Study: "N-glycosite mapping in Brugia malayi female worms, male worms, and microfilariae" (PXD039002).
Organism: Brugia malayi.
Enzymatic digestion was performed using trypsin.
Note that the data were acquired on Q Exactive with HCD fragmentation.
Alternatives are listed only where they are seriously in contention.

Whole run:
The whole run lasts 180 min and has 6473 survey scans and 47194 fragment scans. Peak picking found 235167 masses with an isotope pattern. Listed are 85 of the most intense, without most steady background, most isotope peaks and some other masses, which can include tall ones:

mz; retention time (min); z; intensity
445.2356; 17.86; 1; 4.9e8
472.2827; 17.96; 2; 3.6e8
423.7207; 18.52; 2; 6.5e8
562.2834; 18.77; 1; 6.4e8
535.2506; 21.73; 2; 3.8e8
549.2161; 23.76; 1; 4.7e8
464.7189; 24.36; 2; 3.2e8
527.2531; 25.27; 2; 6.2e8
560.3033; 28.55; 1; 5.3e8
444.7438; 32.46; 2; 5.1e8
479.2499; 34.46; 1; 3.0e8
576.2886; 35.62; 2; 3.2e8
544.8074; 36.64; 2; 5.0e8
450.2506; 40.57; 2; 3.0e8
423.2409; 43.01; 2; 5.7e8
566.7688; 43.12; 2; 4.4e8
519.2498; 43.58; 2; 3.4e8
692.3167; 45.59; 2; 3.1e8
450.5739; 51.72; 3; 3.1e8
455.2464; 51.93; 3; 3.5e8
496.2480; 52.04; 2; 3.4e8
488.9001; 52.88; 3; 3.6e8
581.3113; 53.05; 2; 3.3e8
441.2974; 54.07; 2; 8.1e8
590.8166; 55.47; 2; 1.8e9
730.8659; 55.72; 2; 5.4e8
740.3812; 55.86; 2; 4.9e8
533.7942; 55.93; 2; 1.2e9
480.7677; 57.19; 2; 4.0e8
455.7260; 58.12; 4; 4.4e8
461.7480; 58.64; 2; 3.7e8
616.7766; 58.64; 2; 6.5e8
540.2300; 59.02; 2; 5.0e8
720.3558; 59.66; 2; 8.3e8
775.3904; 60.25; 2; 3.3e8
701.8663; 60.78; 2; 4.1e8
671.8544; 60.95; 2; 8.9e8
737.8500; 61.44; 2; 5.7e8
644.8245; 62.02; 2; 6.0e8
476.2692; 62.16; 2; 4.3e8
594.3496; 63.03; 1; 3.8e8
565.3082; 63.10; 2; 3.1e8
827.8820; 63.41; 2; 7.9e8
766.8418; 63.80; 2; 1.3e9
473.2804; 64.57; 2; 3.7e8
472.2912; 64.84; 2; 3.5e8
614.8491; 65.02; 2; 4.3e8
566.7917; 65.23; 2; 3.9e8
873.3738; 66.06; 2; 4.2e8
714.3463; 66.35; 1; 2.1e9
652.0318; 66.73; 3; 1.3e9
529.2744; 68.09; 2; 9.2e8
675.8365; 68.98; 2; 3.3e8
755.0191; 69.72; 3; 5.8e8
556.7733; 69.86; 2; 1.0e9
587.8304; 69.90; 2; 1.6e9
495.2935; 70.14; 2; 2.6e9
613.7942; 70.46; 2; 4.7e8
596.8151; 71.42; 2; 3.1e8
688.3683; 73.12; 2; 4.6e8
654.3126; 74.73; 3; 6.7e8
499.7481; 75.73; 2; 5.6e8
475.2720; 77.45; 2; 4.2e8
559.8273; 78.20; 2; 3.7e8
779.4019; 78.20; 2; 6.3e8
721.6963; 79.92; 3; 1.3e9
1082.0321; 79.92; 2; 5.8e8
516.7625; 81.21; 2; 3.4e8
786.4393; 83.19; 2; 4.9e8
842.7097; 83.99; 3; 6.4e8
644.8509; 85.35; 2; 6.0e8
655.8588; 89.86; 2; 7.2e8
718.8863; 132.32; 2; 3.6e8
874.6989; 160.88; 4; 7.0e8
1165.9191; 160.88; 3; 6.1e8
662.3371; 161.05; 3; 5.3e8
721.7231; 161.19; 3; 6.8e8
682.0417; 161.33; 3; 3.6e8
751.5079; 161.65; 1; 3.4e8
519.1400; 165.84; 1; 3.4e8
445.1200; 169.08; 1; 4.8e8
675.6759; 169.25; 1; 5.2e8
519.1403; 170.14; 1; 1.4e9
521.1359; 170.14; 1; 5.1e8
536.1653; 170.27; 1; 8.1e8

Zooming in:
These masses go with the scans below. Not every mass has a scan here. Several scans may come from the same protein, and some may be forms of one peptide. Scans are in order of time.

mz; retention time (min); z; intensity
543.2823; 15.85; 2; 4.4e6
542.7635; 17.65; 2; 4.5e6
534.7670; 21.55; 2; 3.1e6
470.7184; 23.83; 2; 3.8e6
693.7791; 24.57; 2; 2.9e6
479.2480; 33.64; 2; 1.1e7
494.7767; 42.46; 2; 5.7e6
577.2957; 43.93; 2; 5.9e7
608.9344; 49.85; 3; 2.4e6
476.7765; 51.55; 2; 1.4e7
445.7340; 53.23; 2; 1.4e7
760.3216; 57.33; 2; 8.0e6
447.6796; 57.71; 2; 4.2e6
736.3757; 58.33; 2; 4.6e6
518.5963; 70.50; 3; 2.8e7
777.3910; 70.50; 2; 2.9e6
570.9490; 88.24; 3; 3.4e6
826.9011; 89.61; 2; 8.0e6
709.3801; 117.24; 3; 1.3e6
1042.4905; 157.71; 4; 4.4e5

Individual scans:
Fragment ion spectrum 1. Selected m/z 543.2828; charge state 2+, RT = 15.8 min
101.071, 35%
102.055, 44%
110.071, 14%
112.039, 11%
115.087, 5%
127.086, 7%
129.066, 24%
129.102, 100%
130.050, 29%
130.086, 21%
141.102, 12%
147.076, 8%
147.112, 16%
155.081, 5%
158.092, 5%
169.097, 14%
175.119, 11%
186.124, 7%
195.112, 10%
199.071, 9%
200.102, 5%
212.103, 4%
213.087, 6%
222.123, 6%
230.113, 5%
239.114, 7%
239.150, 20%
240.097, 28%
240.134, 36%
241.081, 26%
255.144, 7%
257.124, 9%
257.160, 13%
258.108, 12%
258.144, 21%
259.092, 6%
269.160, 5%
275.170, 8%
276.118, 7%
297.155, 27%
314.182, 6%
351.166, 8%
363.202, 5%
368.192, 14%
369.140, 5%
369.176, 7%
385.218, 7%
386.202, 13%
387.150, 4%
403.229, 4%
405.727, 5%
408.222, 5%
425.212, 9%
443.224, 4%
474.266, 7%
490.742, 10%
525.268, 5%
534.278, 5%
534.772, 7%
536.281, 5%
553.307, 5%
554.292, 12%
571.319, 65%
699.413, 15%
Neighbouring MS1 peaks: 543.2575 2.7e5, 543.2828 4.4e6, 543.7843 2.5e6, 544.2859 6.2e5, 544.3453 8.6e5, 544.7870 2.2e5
Likeliest peptide: [Acetyl]-SEQKPAQQK - 99%
Peak identities:
ion	m/z
imm Q	101.07
a1	102.06
y1-H2O	129.10
b1	130.05
y1-NH3	130.09
y1	147.11
b2-H2O	241.08
y2-H2O	257.16
y2-NH3	258.14
b2	259.09
y2	275.17
internal PAQ	297.16
b3-H2O	369.14
y3-H2O	385.22
y3-NH3	386.20
b3	387.15
y3	403.23
y7-NH3(2+)	405.73
internal PAQQ	425.21
y4	474.27
p-H2O(2+)	534.28
p-NH3(2+)	534.77
y5-NH3	554.29
y5	571.32
y6	699.41

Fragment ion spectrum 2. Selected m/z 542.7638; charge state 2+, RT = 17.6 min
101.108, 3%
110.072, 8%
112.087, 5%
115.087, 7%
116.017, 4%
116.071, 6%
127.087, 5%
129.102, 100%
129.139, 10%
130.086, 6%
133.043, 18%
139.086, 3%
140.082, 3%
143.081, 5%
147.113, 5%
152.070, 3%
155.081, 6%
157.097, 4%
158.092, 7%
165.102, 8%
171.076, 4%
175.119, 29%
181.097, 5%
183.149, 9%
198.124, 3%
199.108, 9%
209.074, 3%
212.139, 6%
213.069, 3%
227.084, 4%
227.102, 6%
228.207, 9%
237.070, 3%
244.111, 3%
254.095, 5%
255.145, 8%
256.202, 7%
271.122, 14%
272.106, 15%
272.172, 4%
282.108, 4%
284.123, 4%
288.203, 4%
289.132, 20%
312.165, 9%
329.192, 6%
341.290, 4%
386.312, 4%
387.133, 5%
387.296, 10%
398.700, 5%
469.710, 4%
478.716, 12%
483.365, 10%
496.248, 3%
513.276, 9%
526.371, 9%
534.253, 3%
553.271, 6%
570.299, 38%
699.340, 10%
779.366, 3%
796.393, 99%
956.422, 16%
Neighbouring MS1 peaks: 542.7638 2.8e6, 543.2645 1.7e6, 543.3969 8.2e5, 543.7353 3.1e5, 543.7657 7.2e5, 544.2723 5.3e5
Likeliest peptide: KC[Carbamidomethyl]PEGP[Oxidation]AGPR - 75%
Peak identities:
ion	m/z
a1	101.11
imm R-NH3	112.09
internal GP-CO	127.09
imm C(cam)	133.04
internal GP[Oxidation]-CO	143.08
internal GP	155.08
y1-NH3	158.09
internal GP[Oxidation]	171.08
y1	175.12
internal PE-CO	199.11
internal PE	227.10
y2-NH3	255.15
b2-H2O	271.12
b2-NH3	272.11
y2	272.17
internal PEG	284.12
b2	289.13
y3-NH3	312.17
y3	329.19
internal C[Carbamidomethyl]PE	387.13
y8(2+)	398.70
y9-H2O(2+)	469.71
y9(2+)	478.72
y5-NH3	496.25
y5	513.28
p-NH3(2+)	534.25
y6-NH3	553.27
y6	570.30
y7	699.34
y8-NH3	779.37
y8	796.39
y9	956.42

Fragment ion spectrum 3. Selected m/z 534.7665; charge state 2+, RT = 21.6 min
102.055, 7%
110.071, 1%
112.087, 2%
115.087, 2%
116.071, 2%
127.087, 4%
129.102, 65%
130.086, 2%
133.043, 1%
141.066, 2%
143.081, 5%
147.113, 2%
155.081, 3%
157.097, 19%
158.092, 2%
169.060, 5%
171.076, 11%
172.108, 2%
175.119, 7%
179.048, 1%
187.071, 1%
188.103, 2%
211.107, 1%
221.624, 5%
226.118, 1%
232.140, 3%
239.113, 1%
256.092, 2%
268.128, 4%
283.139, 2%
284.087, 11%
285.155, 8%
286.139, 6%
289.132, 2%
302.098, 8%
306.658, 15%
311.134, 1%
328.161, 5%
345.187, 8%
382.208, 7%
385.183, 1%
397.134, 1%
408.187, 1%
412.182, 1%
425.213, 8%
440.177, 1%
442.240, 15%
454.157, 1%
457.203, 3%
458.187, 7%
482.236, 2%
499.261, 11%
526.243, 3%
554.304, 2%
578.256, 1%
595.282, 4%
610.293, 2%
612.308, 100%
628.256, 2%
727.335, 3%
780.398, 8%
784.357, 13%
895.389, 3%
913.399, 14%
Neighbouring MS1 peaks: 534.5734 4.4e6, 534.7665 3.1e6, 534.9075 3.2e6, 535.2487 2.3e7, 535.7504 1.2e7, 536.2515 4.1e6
Likeliest peptide: KC[Carbamidomethyl]PEGPAGPR - 90%
Peak identities:
ion	m/z
imm E	102.06
imm R-NH3	112.09
imm C(cam)	133.04
y1-NH3	158.09
y1	175.12
b2	289.13
p-NH3(2+)	526.24
y6	554.30
y8	780.40

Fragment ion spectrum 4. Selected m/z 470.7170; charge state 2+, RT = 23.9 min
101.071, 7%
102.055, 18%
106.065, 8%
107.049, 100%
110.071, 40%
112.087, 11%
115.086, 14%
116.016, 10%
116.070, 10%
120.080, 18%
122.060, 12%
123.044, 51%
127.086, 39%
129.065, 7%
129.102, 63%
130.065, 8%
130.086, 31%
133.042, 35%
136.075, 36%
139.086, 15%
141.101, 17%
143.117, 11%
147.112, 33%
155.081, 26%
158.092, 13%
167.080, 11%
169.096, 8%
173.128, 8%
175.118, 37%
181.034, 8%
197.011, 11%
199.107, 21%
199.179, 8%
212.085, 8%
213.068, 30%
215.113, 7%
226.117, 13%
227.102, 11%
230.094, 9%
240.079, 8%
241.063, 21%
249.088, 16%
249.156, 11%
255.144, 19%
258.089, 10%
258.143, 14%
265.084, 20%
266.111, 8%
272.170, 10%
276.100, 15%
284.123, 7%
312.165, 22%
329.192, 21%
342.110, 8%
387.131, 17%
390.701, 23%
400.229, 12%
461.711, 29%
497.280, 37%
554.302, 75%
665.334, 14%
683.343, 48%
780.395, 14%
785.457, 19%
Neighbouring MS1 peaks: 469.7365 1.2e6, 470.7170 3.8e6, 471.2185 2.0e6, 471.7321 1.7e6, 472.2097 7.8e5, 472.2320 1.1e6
Relative to scan 3, the neutral mass is about 128.10 Da lighter. The peaks in common include scan 3's y1, y6 and y8.
Likeliest peptide: C[Carbamidomethyl]PEGPAGPR - 99%
Peak identities:
ion	m/z
imm E	102.06
imm R-NH3	112.09
a1	133.04
y1-NH3	158.09
y1	175.12
internal GPA	226.12
a2	230.09
b2-H2O	240.08
y2-NH3	255.14
b2	258.09
internal PEG-H2O	266.11
y2	272.17
internal PEG	284.12
y3-NH3	312.17
y3	329.19
b3	387.13
y8(2+)	390.70
y4	400.23
p-H2O(2+)	461.71
y5	497.28
y6	554.30
y7-H2O	665.33
y7	683.34
y8	780.40

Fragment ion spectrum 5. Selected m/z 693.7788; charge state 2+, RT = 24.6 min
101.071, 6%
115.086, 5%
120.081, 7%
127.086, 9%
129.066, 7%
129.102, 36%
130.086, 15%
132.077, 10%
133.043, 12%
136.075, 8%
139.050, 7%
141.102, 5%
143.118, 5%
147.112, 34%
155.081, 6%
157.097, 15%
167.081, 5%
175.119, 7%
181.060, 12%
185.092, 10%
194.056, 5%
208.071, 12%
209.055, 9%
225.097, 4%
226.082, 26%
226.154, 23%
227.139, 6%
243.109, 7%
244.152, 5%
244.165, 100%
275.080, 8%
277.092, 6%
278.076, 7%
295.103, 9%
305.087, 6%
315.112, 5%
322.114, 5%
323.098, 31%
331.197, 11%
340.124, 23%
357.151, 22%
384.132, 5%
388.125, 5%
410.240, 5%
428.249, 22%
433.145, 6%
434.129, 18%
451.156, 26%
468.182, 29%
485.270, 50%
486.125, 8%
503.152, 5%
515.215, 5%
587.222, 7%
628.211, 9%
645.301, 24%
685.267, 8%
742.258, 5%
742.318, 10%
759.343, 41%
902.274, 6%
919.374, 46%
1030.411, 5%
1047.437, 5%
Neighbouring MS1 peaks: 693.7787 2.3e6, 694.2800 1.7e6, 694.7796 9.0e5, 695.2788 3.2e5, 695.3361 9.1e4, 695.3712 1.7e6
Likeliest peptide: [Gln->pyro-Glu]-QNNQC[Carbamidomethyl]NC[Carbamidomethyl]GPSPK - 99%
Peak identities:
ion	m/z
imm Q	101.07
internal GP-CO	127.09
y1-H2O	129.10
y1-NH3	130.09
imm C(cam)	133.04
y1	147.11
internal GP	155.08
internal PS-CO	157.10
internal PS-H2O	167.08
internal PS	185.09
b2-H2O	208.07
b2-NH3	209.06
b2	226.08
y2-H2O	226.15
y2-NH3	227.14
internal NQ	243.11
y2	244.17
internal C[Carbamidomethyl]N	275.08
internal C[Carbamidomethyl]GP	315.11
b3-H2O	322.11
b3-NH3	323.10
y3	331.20
b3	340.12
internal NNQ	357.15
y4-H2O	410.24
y4	428.25
b4-NH3	451.16
b4	468.18
y5	485.27
y9-H2O(2+)	515.22
b5	628.21
y6	645.30
p-NH3(2+)	685.27
b6	742.26
y7-NH3	742.32
y7	759.34
y8	919.37
y9-NH3	1030.41
y9	1047.44

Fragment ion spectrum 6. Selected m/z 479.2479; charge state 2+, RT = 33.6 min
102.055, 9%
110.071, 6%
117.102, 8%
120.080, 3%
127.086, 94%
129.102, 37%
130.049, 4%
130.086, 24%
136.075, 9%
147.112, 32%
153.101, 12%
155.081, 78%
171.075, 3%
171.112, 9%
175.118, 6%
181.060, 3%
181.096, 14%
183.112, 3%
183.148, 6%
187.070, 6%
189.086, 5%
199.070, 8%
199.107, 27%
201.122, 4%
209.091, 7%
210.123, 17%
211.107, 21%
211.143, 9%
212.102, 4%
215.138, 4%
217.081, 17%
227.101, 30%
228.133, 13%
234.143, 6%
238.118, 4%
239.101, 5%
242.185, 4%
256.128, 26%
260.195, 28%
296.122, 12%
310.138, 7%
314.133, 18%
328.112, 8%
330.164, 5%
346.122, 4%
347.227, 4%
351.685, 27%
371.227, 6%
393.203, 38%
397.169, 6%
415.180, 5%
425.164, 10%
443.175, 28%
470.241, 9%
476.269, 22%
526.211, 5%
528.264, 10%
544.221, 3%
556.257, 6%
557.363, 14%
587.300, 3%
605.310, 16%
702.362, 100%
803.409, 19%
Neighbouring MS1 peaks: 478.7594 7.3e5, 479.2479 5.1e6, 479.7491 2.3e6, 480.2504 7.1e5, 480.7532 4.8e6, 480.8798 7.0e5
Likeliest peptide: GPTPESELK - 99%
Peak identities:
ion	m/z
imm E	102.06
a2	127.09
y1-H2O	129.10
y1-NH3	130.09
y1	147.11
b2	155.08
internal PT-CO	171.11
internal PT-H2O	181.10
internal ES-CO	189.09
internal ES-H2O	199.07
internal PT	199.11
internal PE-H2O	209.09
internal ES	217.08
internal PE	227.10
a3	228.13
b3-H2O	238.12
y2-H2O	242.19
b3	256.13
y2	260.20
internal PES-H2O	296.12
internal PES	314.13
internal ESE-H2O	328.11
internal SEL	330.16
internal ESE	346.12
y6(2+)	351.69
y3-H2O	371.23
y7-H2O(2+)	393.20
internal TPES	415.18
internal PESE	443.18
p-H2O(2+)	470.24
y4	476.27
internal PESEL	556.26
y5-H2O	587.30
y5	605.31
y6	702.36
y7	803.41

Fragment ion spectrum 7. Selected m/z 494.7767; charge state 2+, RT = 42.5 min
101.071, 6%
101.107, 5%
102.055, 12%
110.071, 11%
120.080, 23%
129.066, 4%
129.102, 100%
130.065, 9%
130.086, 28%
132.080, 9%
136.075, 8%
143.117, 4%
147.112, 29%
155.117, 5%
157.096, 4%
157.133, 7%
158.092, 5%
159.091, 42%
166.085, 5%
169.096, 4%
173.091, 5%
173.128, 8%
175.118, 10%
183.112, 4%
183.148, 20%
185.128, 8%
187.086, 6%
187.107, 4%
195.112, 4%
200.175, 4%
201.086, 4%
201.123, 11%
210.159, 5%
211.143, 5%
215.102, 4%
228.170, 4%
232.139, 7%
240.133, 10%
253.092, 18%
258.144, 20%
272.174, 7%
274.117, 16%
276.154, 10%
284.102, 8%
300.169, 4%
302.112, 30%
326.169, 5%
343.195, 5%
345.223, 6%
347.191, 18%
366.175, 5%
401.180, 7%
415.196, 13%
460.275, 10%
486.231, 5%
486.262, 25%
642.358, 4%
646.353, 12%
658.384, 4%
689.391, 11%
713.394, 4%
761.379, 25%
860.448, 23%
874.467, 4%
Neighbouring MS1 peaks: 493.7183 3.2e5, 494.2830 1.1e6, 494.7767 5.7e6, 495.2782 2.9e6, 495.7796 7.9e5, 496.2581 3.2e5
Likeliest peptide: KVDWLAEK - 99%
Peak identities:
ion	m/z
a1	101.11
imm E	102.06
y1-H2O	129.10
y1-NH3	130.09
y1	147.11
imm W	159.09
a2	200.18
b2-H2O	210.16
b2-NH3	211.14
b2	228.17
y2-H2O	258.14
y2	276.15
b3-NH3	326.17
b3	343.20
y3	347.19
internal VDW	401.18
internal DWL	415.20
y4	460.28
internal DWLA	486.23
p-NH3(2+)	486.26
b5	642.36
y5	646.35
b6	713.39
y6	761.38
y7	860.45

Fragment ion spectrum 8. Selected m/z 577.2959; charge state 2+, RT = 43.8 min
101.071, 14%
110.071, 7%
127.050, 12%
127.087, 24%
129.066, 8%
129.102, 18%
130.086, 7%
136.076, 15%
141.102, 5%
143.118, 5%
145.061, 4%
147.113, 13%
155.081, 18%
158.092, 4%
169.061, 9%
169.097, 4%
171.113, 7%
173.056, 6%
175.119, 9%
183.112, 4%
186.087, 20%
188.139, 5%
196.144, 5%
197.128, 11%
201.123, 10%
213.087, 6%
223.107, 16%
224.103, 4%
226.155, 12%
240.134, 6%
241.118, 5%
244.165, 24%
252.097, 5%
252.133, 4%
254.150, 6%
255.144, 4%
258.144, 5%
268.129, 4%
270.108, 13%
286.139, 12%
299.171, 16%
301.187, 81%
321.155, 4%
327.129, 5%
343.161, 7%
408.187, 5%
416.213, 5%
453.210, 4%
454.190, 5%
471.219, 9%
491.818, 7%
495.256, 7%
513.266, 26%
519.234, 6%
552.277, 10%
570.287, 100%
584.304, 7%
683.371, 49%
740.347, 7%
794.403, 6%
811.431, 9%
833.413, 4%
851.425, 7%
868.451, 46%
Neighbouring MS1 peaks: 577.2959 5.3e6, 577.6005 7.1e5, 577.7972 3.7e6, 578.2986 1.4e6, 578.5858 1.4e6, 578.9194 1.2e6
Likeliest peptide: GDIGQIGPDGPK - 99%
Peak identities:
ion	m/z
imm Q	101.07
internal GP-CO	127.09
y1-H2O	129.10
y1-NH3	130.09
internal IG-CO	143.12
a2	145.06
y1	147.11
internal GP	155.08
internal GQ-CO	158.09
internal IG	171.11
b2	173.06
internal GQ	186.09
internal PD	213.09
y2-H2O	226.16
y2	244.17
a3	258.14
b3-H2O	268.13
internal GPD	270.11
b3	286.14
internal IGQ	299.17
y3	301.19
internal GPDG	327.13
b4	343.16
y4	416.21
b5-H2O	453.21
b5-NH3	454.19
b5	471.22
y5-H2O	495.26
y5	513.27
y6-H2O	552.28
y6	570.29
b6	584.30
y7	683.37
y8-NH3	794.40
y8	811.43
y9-NH3	851.43
y9	868.45

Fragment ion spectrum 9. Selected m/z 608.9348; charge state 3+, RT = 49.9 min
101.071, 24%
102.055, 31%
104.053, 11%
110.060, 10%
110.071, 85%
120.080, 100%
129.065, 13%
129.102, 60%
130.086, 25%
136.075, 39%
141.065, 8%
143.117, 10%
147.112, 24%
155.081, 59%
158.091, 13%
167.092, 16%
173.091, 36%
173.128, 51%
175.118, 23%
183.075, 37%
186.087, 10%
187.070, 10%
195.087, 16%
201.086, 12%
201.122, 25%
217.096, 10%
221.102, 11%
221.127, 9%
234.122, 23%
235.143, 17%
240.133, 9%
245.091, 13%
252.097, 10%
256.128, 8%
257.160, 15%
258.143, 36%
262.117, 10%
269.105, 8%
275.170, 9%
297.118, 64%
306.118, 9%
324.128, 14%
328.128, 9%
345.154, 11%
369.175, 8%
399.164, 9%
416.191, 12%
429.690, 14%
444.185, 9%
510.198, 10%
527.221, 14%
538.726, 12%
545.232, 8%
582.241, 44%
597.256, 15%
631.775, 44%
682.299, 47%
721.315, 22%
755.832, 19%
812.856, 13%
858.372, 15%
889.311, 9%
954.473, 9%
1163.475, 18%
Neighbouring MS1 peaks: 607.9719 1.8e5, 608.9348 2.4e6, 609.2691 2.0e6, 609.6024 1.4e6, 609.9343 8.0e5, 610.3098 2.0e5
Likeliest peptide: EANFTVSSMHGEMEQK - 99%
Peak identities:
ion	m/z
imm Q	101.07
a1	102.06
imm M	104.05
imm H	110.07
imm F	120.08
y1-H2O	129.10
y1-NH3	130.09
y1	147.11
internal AN-CO	158.09
internal HG-CO	167.09
a2	173.09
internal TV-CO	173.13
b2-H2O	183.08
internal AN	186.09
internal GE	187.07
internal HG	195.09
b2	201.09
internal TV	201.12
internal NF-CO	234.12
y2-H2O	257.16
y2-NH3	258.14
internal NF	262.12
internal MH	269.11
y2	275.17
b3-H2O	297.12
internal HGE-H2O	306.12
internal HGE	324.13
y7(2+)	429.69
b4-H2O	444.19
y9(2+)	538.73
b5-H2O	545.23
y10(2+)	582.24
y11(2+)	631.78
y12(2+)	682.30
y6	721.32
y13(2+)	755.83
y14(2+)	812.86
y7	858.37
y10	1163.48

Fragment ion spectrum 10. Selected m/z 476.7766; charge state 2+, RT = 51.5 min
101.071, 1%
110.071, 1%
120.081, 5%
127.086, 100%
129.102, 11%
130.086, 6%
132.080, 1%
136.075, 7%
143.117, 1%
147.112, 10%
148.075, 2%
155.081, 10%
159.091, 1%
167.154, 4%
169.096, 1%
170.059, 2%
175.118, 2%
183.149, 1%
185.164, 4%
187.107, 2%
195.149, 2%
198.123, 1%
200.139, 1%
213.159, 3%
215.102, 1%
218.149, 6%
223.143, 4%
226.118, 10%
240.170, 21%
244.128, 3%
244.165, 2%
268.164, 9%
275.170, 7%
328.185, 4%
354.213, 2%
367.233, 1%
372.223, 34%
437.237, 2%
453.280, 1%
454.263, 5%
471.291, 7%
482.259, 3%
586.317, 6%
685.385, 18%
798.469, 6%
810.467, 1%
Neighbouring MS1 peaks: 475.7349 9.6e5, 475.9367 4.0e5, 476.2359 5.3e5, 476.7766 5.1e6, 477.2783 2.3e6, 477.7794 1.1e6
Likeliest peptide: [Carbamidomethyl]-PLVDVPGAK - 90%
Peak identities:
ion	m/z
a1	127.09
y1-H2O	129.10
y1-NH3	130.09
y1	147.11
b1	155.08
internal LV-CO	185.16
internal VD-CO	187.11
y2-H2O	200.14
internal LV	213.16
internal VD	215.10
y2	218.15
internal PGA	226.12
a2	240.17
b2	268.16
y3	275.17
internal LVD	328.19
y4-H2O	354.21
b3	367.23
y4	372.22
y5-NH3	454.26
y5	471.29
b4	482.26
y6	586.32
y7	685.39
y8	798.47

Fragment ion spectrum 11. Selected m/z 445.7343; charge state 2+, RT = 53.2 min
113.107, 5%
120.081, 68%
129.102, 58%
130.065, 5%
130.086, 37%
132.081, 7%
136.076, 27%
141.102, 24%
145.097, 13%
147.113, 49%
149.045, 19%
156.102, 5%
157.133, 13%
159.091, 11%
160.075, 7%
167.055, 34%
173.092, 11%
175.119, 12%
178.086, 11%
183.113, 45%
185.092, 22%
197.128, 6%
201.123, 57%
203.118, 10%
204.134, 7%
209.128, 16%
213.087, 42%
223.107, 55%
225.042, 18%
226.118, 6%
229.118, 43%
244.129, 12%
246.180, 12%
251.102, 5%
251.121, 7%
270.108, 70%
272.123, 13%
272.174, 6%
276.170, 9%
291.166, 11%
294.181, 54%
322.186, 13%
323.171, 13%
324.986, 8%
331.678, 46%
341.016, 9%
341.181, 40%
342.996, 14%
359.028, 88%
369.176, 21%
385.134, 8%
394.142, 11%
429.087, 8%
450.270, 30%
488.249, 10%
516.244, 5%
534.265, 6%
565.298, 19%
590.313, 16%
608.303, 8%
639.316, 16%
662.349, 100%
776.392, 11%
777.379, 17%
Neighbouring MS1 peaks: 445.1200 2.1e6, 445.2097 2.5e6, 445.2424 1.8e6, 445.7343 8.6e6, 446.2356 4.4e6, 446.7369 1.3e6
Likeliest peptide: IDPDGVFK - 99%
Peak identities:
ion	m/z
imm F	120.08
y1-H2O	129.10
y1-NH3	130.09
y1	147.11
a2	201.12
b2	229.12
internal PDG	270.11
internal DGV	272.12
y2-H2O	276.17
y2	294.18
y6(2+)	331.68
internal PDGV	369.18
internal DPDG	385.13
y4	450.27
internal PDGVF	516.24
y5	565.30
y6	662.35
y7	777.38

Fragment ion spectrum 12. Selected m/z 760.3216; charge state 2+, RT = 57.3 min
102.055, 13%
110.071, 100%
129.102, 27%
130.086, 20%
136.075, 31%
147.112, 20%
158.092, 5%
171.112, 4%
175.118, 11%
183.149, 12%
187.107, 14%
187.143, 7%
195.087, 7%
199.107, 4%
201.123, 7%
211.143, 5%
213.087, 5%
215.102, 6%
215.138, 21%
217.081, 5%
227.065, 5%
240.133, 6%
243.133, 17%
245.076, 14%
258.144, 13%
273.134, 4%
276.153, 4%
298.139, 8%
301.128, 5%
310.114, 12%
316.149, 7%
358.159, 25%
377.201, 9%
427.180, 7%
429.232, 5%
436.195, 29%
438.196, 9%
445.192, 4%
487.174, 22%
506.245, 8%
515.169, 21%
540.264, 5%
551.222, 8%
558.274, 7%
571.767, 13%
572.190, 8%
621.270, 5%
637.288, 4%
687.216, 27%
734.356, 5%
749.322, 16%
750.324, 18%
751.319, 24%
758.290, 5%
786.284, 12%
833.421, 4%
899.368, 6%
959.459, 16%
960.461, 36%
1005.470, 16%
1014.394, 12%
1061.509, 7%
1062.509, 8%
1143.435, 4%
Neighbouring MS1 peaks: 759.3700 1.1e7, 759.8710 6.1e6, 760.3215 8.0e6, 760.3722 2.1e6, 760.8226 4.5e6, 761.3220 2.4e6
Likeliest peptide: C[Pyro-carbamidomethyl]AYHGDVLDETEK - 70%
Peak identities:
ion	m/z
imm E	102.06
imm H	110.07
y1-H2O	129.10
y1-NH3	130.09
imm Y	136.08
y1	147.11
internal DV-CO	187.11
internal HG	195.09
internal DV	215.10
internal DE-CO	217.08
internal DE-H2O	227.07
internal DE	245.08
y2-H2O	258.14
internal YH-CO	273.13
y2	276.15
internal YH	301.13
internal HGD	310.11
internal LDE	358.16
y3	377.20
a4	487.17
y4	506.25
b4	515.17
y10(2+)	571.77
b5	572.19
y5	621.27
b6	687.22
y6	734.36
p-H2O(2+)	751.32
a7	758.29
b7	786.28
y7	833.42
b8	899.37
y9	1005.47
b9	1014.39
b10	1143.44

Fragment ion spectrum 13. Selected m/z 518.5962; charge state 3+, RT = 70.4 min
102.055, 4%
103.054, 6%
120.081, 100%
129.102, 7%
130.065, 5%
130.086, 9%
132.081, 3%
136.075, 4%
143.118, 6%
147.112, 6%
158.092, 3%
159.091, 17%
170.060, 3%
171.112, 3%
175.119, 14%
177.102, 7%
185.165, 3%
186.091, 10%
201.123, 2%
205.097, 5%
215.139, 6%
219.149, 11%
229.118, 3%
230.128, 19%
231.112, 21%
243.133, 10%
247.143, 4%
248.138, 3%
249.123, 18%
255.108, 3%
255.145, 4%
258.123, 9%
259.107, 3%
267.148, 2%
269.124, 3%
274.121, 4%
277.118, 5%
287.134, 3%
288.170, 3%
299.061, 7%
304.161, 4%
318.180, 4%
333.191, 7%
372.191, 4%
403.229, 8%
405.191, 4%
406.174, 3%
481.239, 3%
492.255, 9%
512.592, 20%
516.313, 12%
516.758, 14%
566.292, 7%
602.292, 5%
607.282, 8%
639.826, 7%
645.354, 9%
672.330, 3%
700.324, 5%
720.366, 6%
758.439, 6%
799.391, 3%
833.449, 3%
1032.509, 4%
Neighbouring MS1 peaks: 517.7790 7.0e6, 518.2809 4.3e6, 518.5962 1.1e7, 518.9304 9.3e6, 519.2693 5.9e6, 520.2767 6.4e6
Likeliest peptide: QFFVAVDREEWK - 99%
Peak identities:
ion	m/z
imm E	102.06
imm F	120.08
y1-H2O	129.10
y1-NH3	130.09
internal VA-CO	143.12
y1	147.11
imm W	159.09
internal VA	171.11
internal FV-CO	219.15
internal FV	247.14
a2	248.14
b2-H2O	258.12
b2-NH3	259.11
y4-H2O(2+)	287.13
internal FVA	318.18
y2	333.19
b3-H2O	405.19
b3-NH3	406.17
y7(2+)	481.24
p-H2O(3+)	512.59
y8(2+)	516.76
y9(2+)	566.29
b10-H2O(2+)	602.29
y10(2+)	639.83
y8	1032.51

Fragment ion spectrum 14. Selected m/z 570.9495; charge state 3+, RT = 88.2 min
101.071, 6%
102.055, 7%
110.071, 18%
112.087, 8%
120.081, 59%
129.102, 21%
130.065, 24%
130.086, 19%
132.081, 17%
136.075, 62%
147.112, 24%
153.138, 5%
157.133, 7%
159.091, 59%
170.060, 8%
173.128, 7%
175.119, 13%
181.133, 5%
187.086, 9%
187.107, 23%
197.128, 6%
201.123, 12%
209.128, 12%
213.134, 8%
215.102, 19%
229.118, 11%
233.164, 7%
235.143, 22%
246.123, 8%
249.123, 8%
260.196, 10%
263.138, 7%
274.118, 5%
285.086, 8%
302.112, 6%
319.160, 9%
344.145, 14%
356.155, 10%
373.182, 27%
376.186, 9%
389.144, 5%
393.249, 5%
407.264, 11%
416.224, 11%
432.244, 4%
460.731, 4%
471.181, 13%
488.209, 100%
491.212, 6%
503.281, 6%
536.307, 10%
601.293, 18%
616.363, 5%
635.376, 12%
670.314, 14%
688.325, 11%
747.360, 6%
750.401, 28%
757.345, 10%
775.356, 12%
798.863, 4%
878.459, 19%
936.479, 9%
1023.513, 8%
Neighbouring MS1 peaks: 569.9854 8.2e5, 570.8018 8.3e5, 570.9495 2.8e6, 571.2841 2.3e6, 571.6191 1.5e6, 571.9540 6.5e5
Likeliest peptide: RTDDISSWDVEFLK - 99%
Peak identities:
ion	m/z
imm E	102.06
imm R-NH3	112.09
imm F	120.08
y1-H2O	129.10
y1-NH3	130.09
y1	147.11
imm W	159.09
internal IS-CO	173.13
internal DV-CO	187.11
internal IS	201.12
internal DV	215.10
internal DI	229.12
internal SW-CO	246.12
y2	260.20
internal SW	274.12
internal WD	302.11
internal DDI	344.15
b3-NH3	356.16
b3	373.18
internal VEF	376.19
internal SWD	389.14
y3	407.26
b4-NH3	471.18
b4	488.21
internal DVEF	491.21
y4	536.31
b5	601.29
y5	635.38
b6-H2O	670.31
b6	688.33
a7	747.36
y6	750.40
b7-H2O	757.35
b7	775.36
y7	936.48
y8	1023.51

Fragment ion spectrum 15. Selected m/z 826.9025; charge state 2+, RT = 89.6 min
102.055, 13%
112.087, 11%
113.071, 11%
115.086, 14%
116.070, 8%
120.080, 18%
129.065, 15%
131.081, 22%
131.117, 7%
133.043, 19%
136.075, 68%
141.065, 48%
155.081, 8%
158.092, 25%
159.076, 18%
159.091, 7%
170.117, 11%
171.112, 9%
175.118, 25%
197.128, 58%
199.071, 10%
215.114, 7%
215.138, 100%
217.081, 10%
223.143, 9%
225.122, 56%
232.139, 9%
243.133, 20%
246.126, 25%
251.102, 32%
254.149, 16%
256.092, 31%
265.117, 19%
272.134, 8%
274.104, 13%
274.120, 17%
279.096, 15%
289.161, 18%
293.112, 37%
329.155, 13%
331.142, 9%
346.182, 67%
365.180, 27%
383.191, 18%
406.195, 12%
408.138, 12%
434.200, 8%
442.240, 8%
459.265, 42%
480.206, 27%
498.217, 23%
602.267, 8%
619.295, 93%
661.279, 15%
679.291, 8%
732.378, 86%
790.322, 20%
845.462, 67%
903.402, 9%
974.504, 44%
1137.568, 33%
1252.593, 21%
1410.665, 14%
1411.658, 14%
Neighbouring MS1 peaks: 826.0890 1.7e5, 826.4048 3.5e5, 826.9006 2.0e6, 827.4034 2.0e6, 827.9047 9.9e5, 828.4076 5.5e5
Likeliest peptide: ELGTDYELLC[Carbamidomethyl]LGGGR - 99%
Peak identities:
ion	m/z
a1	102.06
imm R-NH3	112.09
internal GT-CO	131.08
imm C(cam)	133.04
imm Y	136.08
internal GT-H2O	141.07
y1-NH3	158.09
internal GT	159.08
internal LG	171.11
y1	175.12
internal TD-H2O	199.07
y2-NH3	215.11
a2	215.14
internal TD	217.08
b2-H2O	225.12
y2	232.14
b2	243.13
internal LC[Carbamidomethyl]-CO	246.13
internal DY-CO	251.10
internal GTD-H2O	256.09
internal YE-CO	265.12
y3-NH3	272.13
internal GTD	274.10
internal LC[Carbamidomethyl]	274.12
internal DY	279.10
y3	289.16
internal YE	293.11
y4-NH3	329.16
internal C[Carbamidomethyl]LG	331.14
y4	346.18
b4-H2O	383.19
internal YEL	406.20
internal DYE	408.14
y5-NH3	442.24
y5	459.27
b5-H2O	498.22
y6-NH3	602.27
y6	619.30
b6-H2O	661.28
b6	679.29
y7	732.38
b7-H2O	790.32
y8	845.46
b8-H2O	903.40
y9	974.50
y10	1137.57
y11	1252.59
y13	1410.67
y13 iso1	1411.66

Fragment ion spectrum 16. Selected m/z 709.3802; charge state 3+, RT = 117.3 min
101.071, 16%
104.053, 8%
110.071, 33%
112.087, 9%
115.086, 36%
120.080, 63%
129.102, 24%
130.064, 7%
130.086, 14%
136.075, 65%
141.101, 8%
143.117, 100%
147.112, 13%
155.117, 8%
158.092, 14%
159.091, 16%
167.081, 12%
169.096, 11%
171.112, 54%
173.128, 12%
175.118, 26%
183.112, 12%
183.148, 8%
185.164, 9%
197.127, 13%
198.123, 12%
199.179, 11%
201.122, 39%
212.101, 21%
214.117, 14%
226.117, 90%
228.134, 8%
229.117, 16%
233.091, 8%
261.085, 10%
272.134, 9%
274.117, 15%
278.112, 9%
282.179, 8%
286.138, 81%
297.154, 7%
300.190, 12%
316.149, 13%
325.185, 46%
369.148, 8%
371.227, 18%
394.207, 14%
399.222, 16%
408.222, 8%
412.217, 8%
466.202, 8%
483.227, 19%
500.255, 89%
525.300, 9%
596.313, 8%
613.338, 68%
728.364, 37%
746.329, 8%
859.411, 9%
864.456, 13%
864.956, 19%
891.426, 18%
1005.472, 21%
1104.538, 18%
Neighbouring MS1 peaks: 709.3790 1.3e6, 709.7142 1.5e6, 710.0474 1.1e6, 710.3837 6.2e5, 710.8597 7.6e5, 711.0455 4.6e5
Likeliest peptide: GLDIPQVSLVVNYDLPNNR - 99%
Peak identities:
ion	m/z
imm Q	101.07
imm R-NH3	112.09
imm Y	136.08
a2	143.12
y1-NH3	158.09
b2	171.11
internal SL-CO	173.13
y1	175.12
internal SL-H2O	183.11
internal PQ-CO	198.12
internal SL	201.12
internal PN	212.10
internal VN	214.12
internal PQ	226.12
internal QV	228.13
internal LD	229.12
y2-NH3	272.13
internal NY	278.11
internal VSL-H2O	282.18
b3	286.14
internal VSL	300.19
internal PQV	325.19
a4	371.23
b4	399.22
internal PQVS	412.22
y4-NH3	483.23
y4	500.26
internal PQVSL	525.30
y5-NH3	596.31
y5	613.34
y6	728.36
y15(2+)	864.46
y15(2+) iso1	864.96
y7	891.43
y8	1005.47
y9	1104.54

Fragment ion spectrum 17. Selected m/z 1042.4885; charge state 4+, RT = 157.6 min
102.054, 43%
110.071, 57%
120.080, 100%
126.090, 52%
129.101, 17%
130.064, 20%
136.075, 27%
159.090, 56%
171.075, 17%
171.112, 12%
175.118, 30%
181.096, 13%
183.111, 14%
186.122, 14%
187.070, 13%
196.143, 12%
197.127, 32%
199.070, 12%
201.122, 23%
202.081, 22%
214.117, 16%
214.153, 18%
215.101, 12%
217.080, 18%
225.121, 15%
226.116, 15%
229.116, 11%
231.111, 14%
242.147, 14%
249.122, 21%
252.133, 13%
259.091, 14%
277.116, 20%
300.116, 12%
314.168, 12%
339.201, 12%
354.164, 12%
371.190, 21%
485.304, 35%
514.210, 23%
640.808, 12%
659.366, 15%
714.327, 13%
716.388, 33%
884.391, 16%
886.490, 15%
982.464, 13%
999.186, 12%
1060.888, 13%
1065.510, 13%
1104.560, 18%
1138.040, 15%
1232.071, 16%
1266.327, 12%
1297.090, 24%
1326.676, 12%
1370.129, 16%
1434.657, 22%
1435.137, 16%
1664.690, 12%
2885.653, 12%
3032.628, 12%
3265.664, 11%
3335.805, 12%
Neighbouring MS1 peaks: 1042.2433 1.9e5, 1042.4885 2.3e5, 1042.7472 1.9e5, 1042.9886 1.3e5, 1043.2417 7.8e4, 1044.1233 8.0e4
Likeliest peptide: QIEPTAEDLSN[Deamidated]VEFETSEEVDVVHTFDSMGLGEELLR selected as M+1 - 85%
Peak identities:
ion	m/z
imm E	102.05
imm H	110.07
imm F	120.08
y1	175.12
a2	214.15
b2-NH3	225.12
b2	242.15
internal VDV	314.17
b3-NH3	354.16
b3	371.19
internal PTAED	514.21
y5	659.37
y6	716.39
b8	884.39
y8	886.49
y10	1104.56
y20(2+)	1138.04
y22(2+)	1232.07
y24(2+)	1370.13
y25(2+)	1434.66

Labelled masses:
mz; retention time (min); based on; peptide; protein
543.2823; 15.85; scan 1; [Acetyl]-SEQKPAQQK; Bma-skr-2
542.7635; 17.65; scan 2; KC[Carbamidomethyl]PEGP[Oxidation]AGPR (uncertain); Bm8024 (A0A0K0JUJ1), if the peptide is right
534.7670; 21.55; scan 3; KC[Carbamidomethyl]PEGPAGPR; Bm8024 (A0A0K0JUJ1)
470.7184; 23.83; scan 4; C[Carbamidomethyl]PEGPAGPR; Bm8024 (A0A0K0JUJ1)
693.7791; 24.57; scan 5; [Gln->pyro-Glu]-QNNQC[Carbamidomethyl]NC[Carbamidomethyl]GPSPK; Bm8024 (A0A0K0JUJ1)
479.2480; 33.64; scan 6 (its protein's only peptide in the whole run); GPTPESELK; bma-dpy-10 (rests on one peptide)
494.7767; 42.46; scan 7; KVDWLAEK; RNA helicase (A0A0J9YG30)
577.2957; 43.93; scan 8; GDIGQIGPDGPK; Bm8024 (A0A0K0JUJ1)
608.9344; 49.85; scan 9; EANFTVSSMHGEMEQK; RNA helicase (A0A0J9YG30)
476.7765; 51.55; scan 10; [Carbamidomethyl]-PLVDVPGAK; bma-phip-1.2
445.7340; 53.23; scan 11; IDPDGVFK; bma-phip-1.2
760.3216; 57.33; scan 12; C[Pyro-carbamidomethyl]AYHGDVLDETEK (uncertain); bma-phip-1.2, if the peptide is right
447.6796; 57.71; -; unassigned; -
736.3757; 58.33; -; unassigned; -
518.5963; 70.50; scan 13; QFFVAVDREEWK; RNA helicase (A0A0J9YG30)
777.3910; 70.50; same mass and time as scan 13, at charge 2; QFFVAVDREEWK; RNA helicase (A0A0J9YG30)
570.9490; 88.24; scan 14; RTDDISSWDVEFLK; Bma-skr-2
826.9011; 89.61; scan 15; ELGTDYELLC[Carbamidomethyl]LGGGR; bma-phip-1.2
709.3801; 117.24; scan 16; GLDIPQVSLVVNYDLPNNR; RNA helicase (A0A0J9YG30)
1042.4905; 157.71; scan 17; QIEPTAEDLSN[Deamidated]VEFETSEEVDVVHTFDSMGLGEELLR selected as M+1; RNA helicase (A0A0J9YG30)

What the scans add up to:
- Scans 1 and 14: 2 peptides of Skp1-related protein (Bma-skr-2, A0A1I9G090). These scans cover residues 32-40 and 123-136 of its 207 residues.
- Scans 3, 4, 5 and 8: 4 peptides of Bm8024 (Bm8024, A0A0K0JUJ1). These scans cover residues 82-103 and 183-194 of its 313 residues. Scan 2 may belong here too.
- Scans 7, 9, 13, 16 and 17: 5 peptides of RNA helicase (Bm13697, A0A0J9YG30). These scans cover residues 8-44, 246-257, 282-289, 292-307 and 333-351 of its 404 residues.
- Scans 10, 11 and 15: 3 peptides of Sex-regulated protein janus-B (bma-phip-1.2, A0A0H5SAA7). These scans cover residues 2-18 and 55-69 of its 116 residues. Scan 12 may belong here too.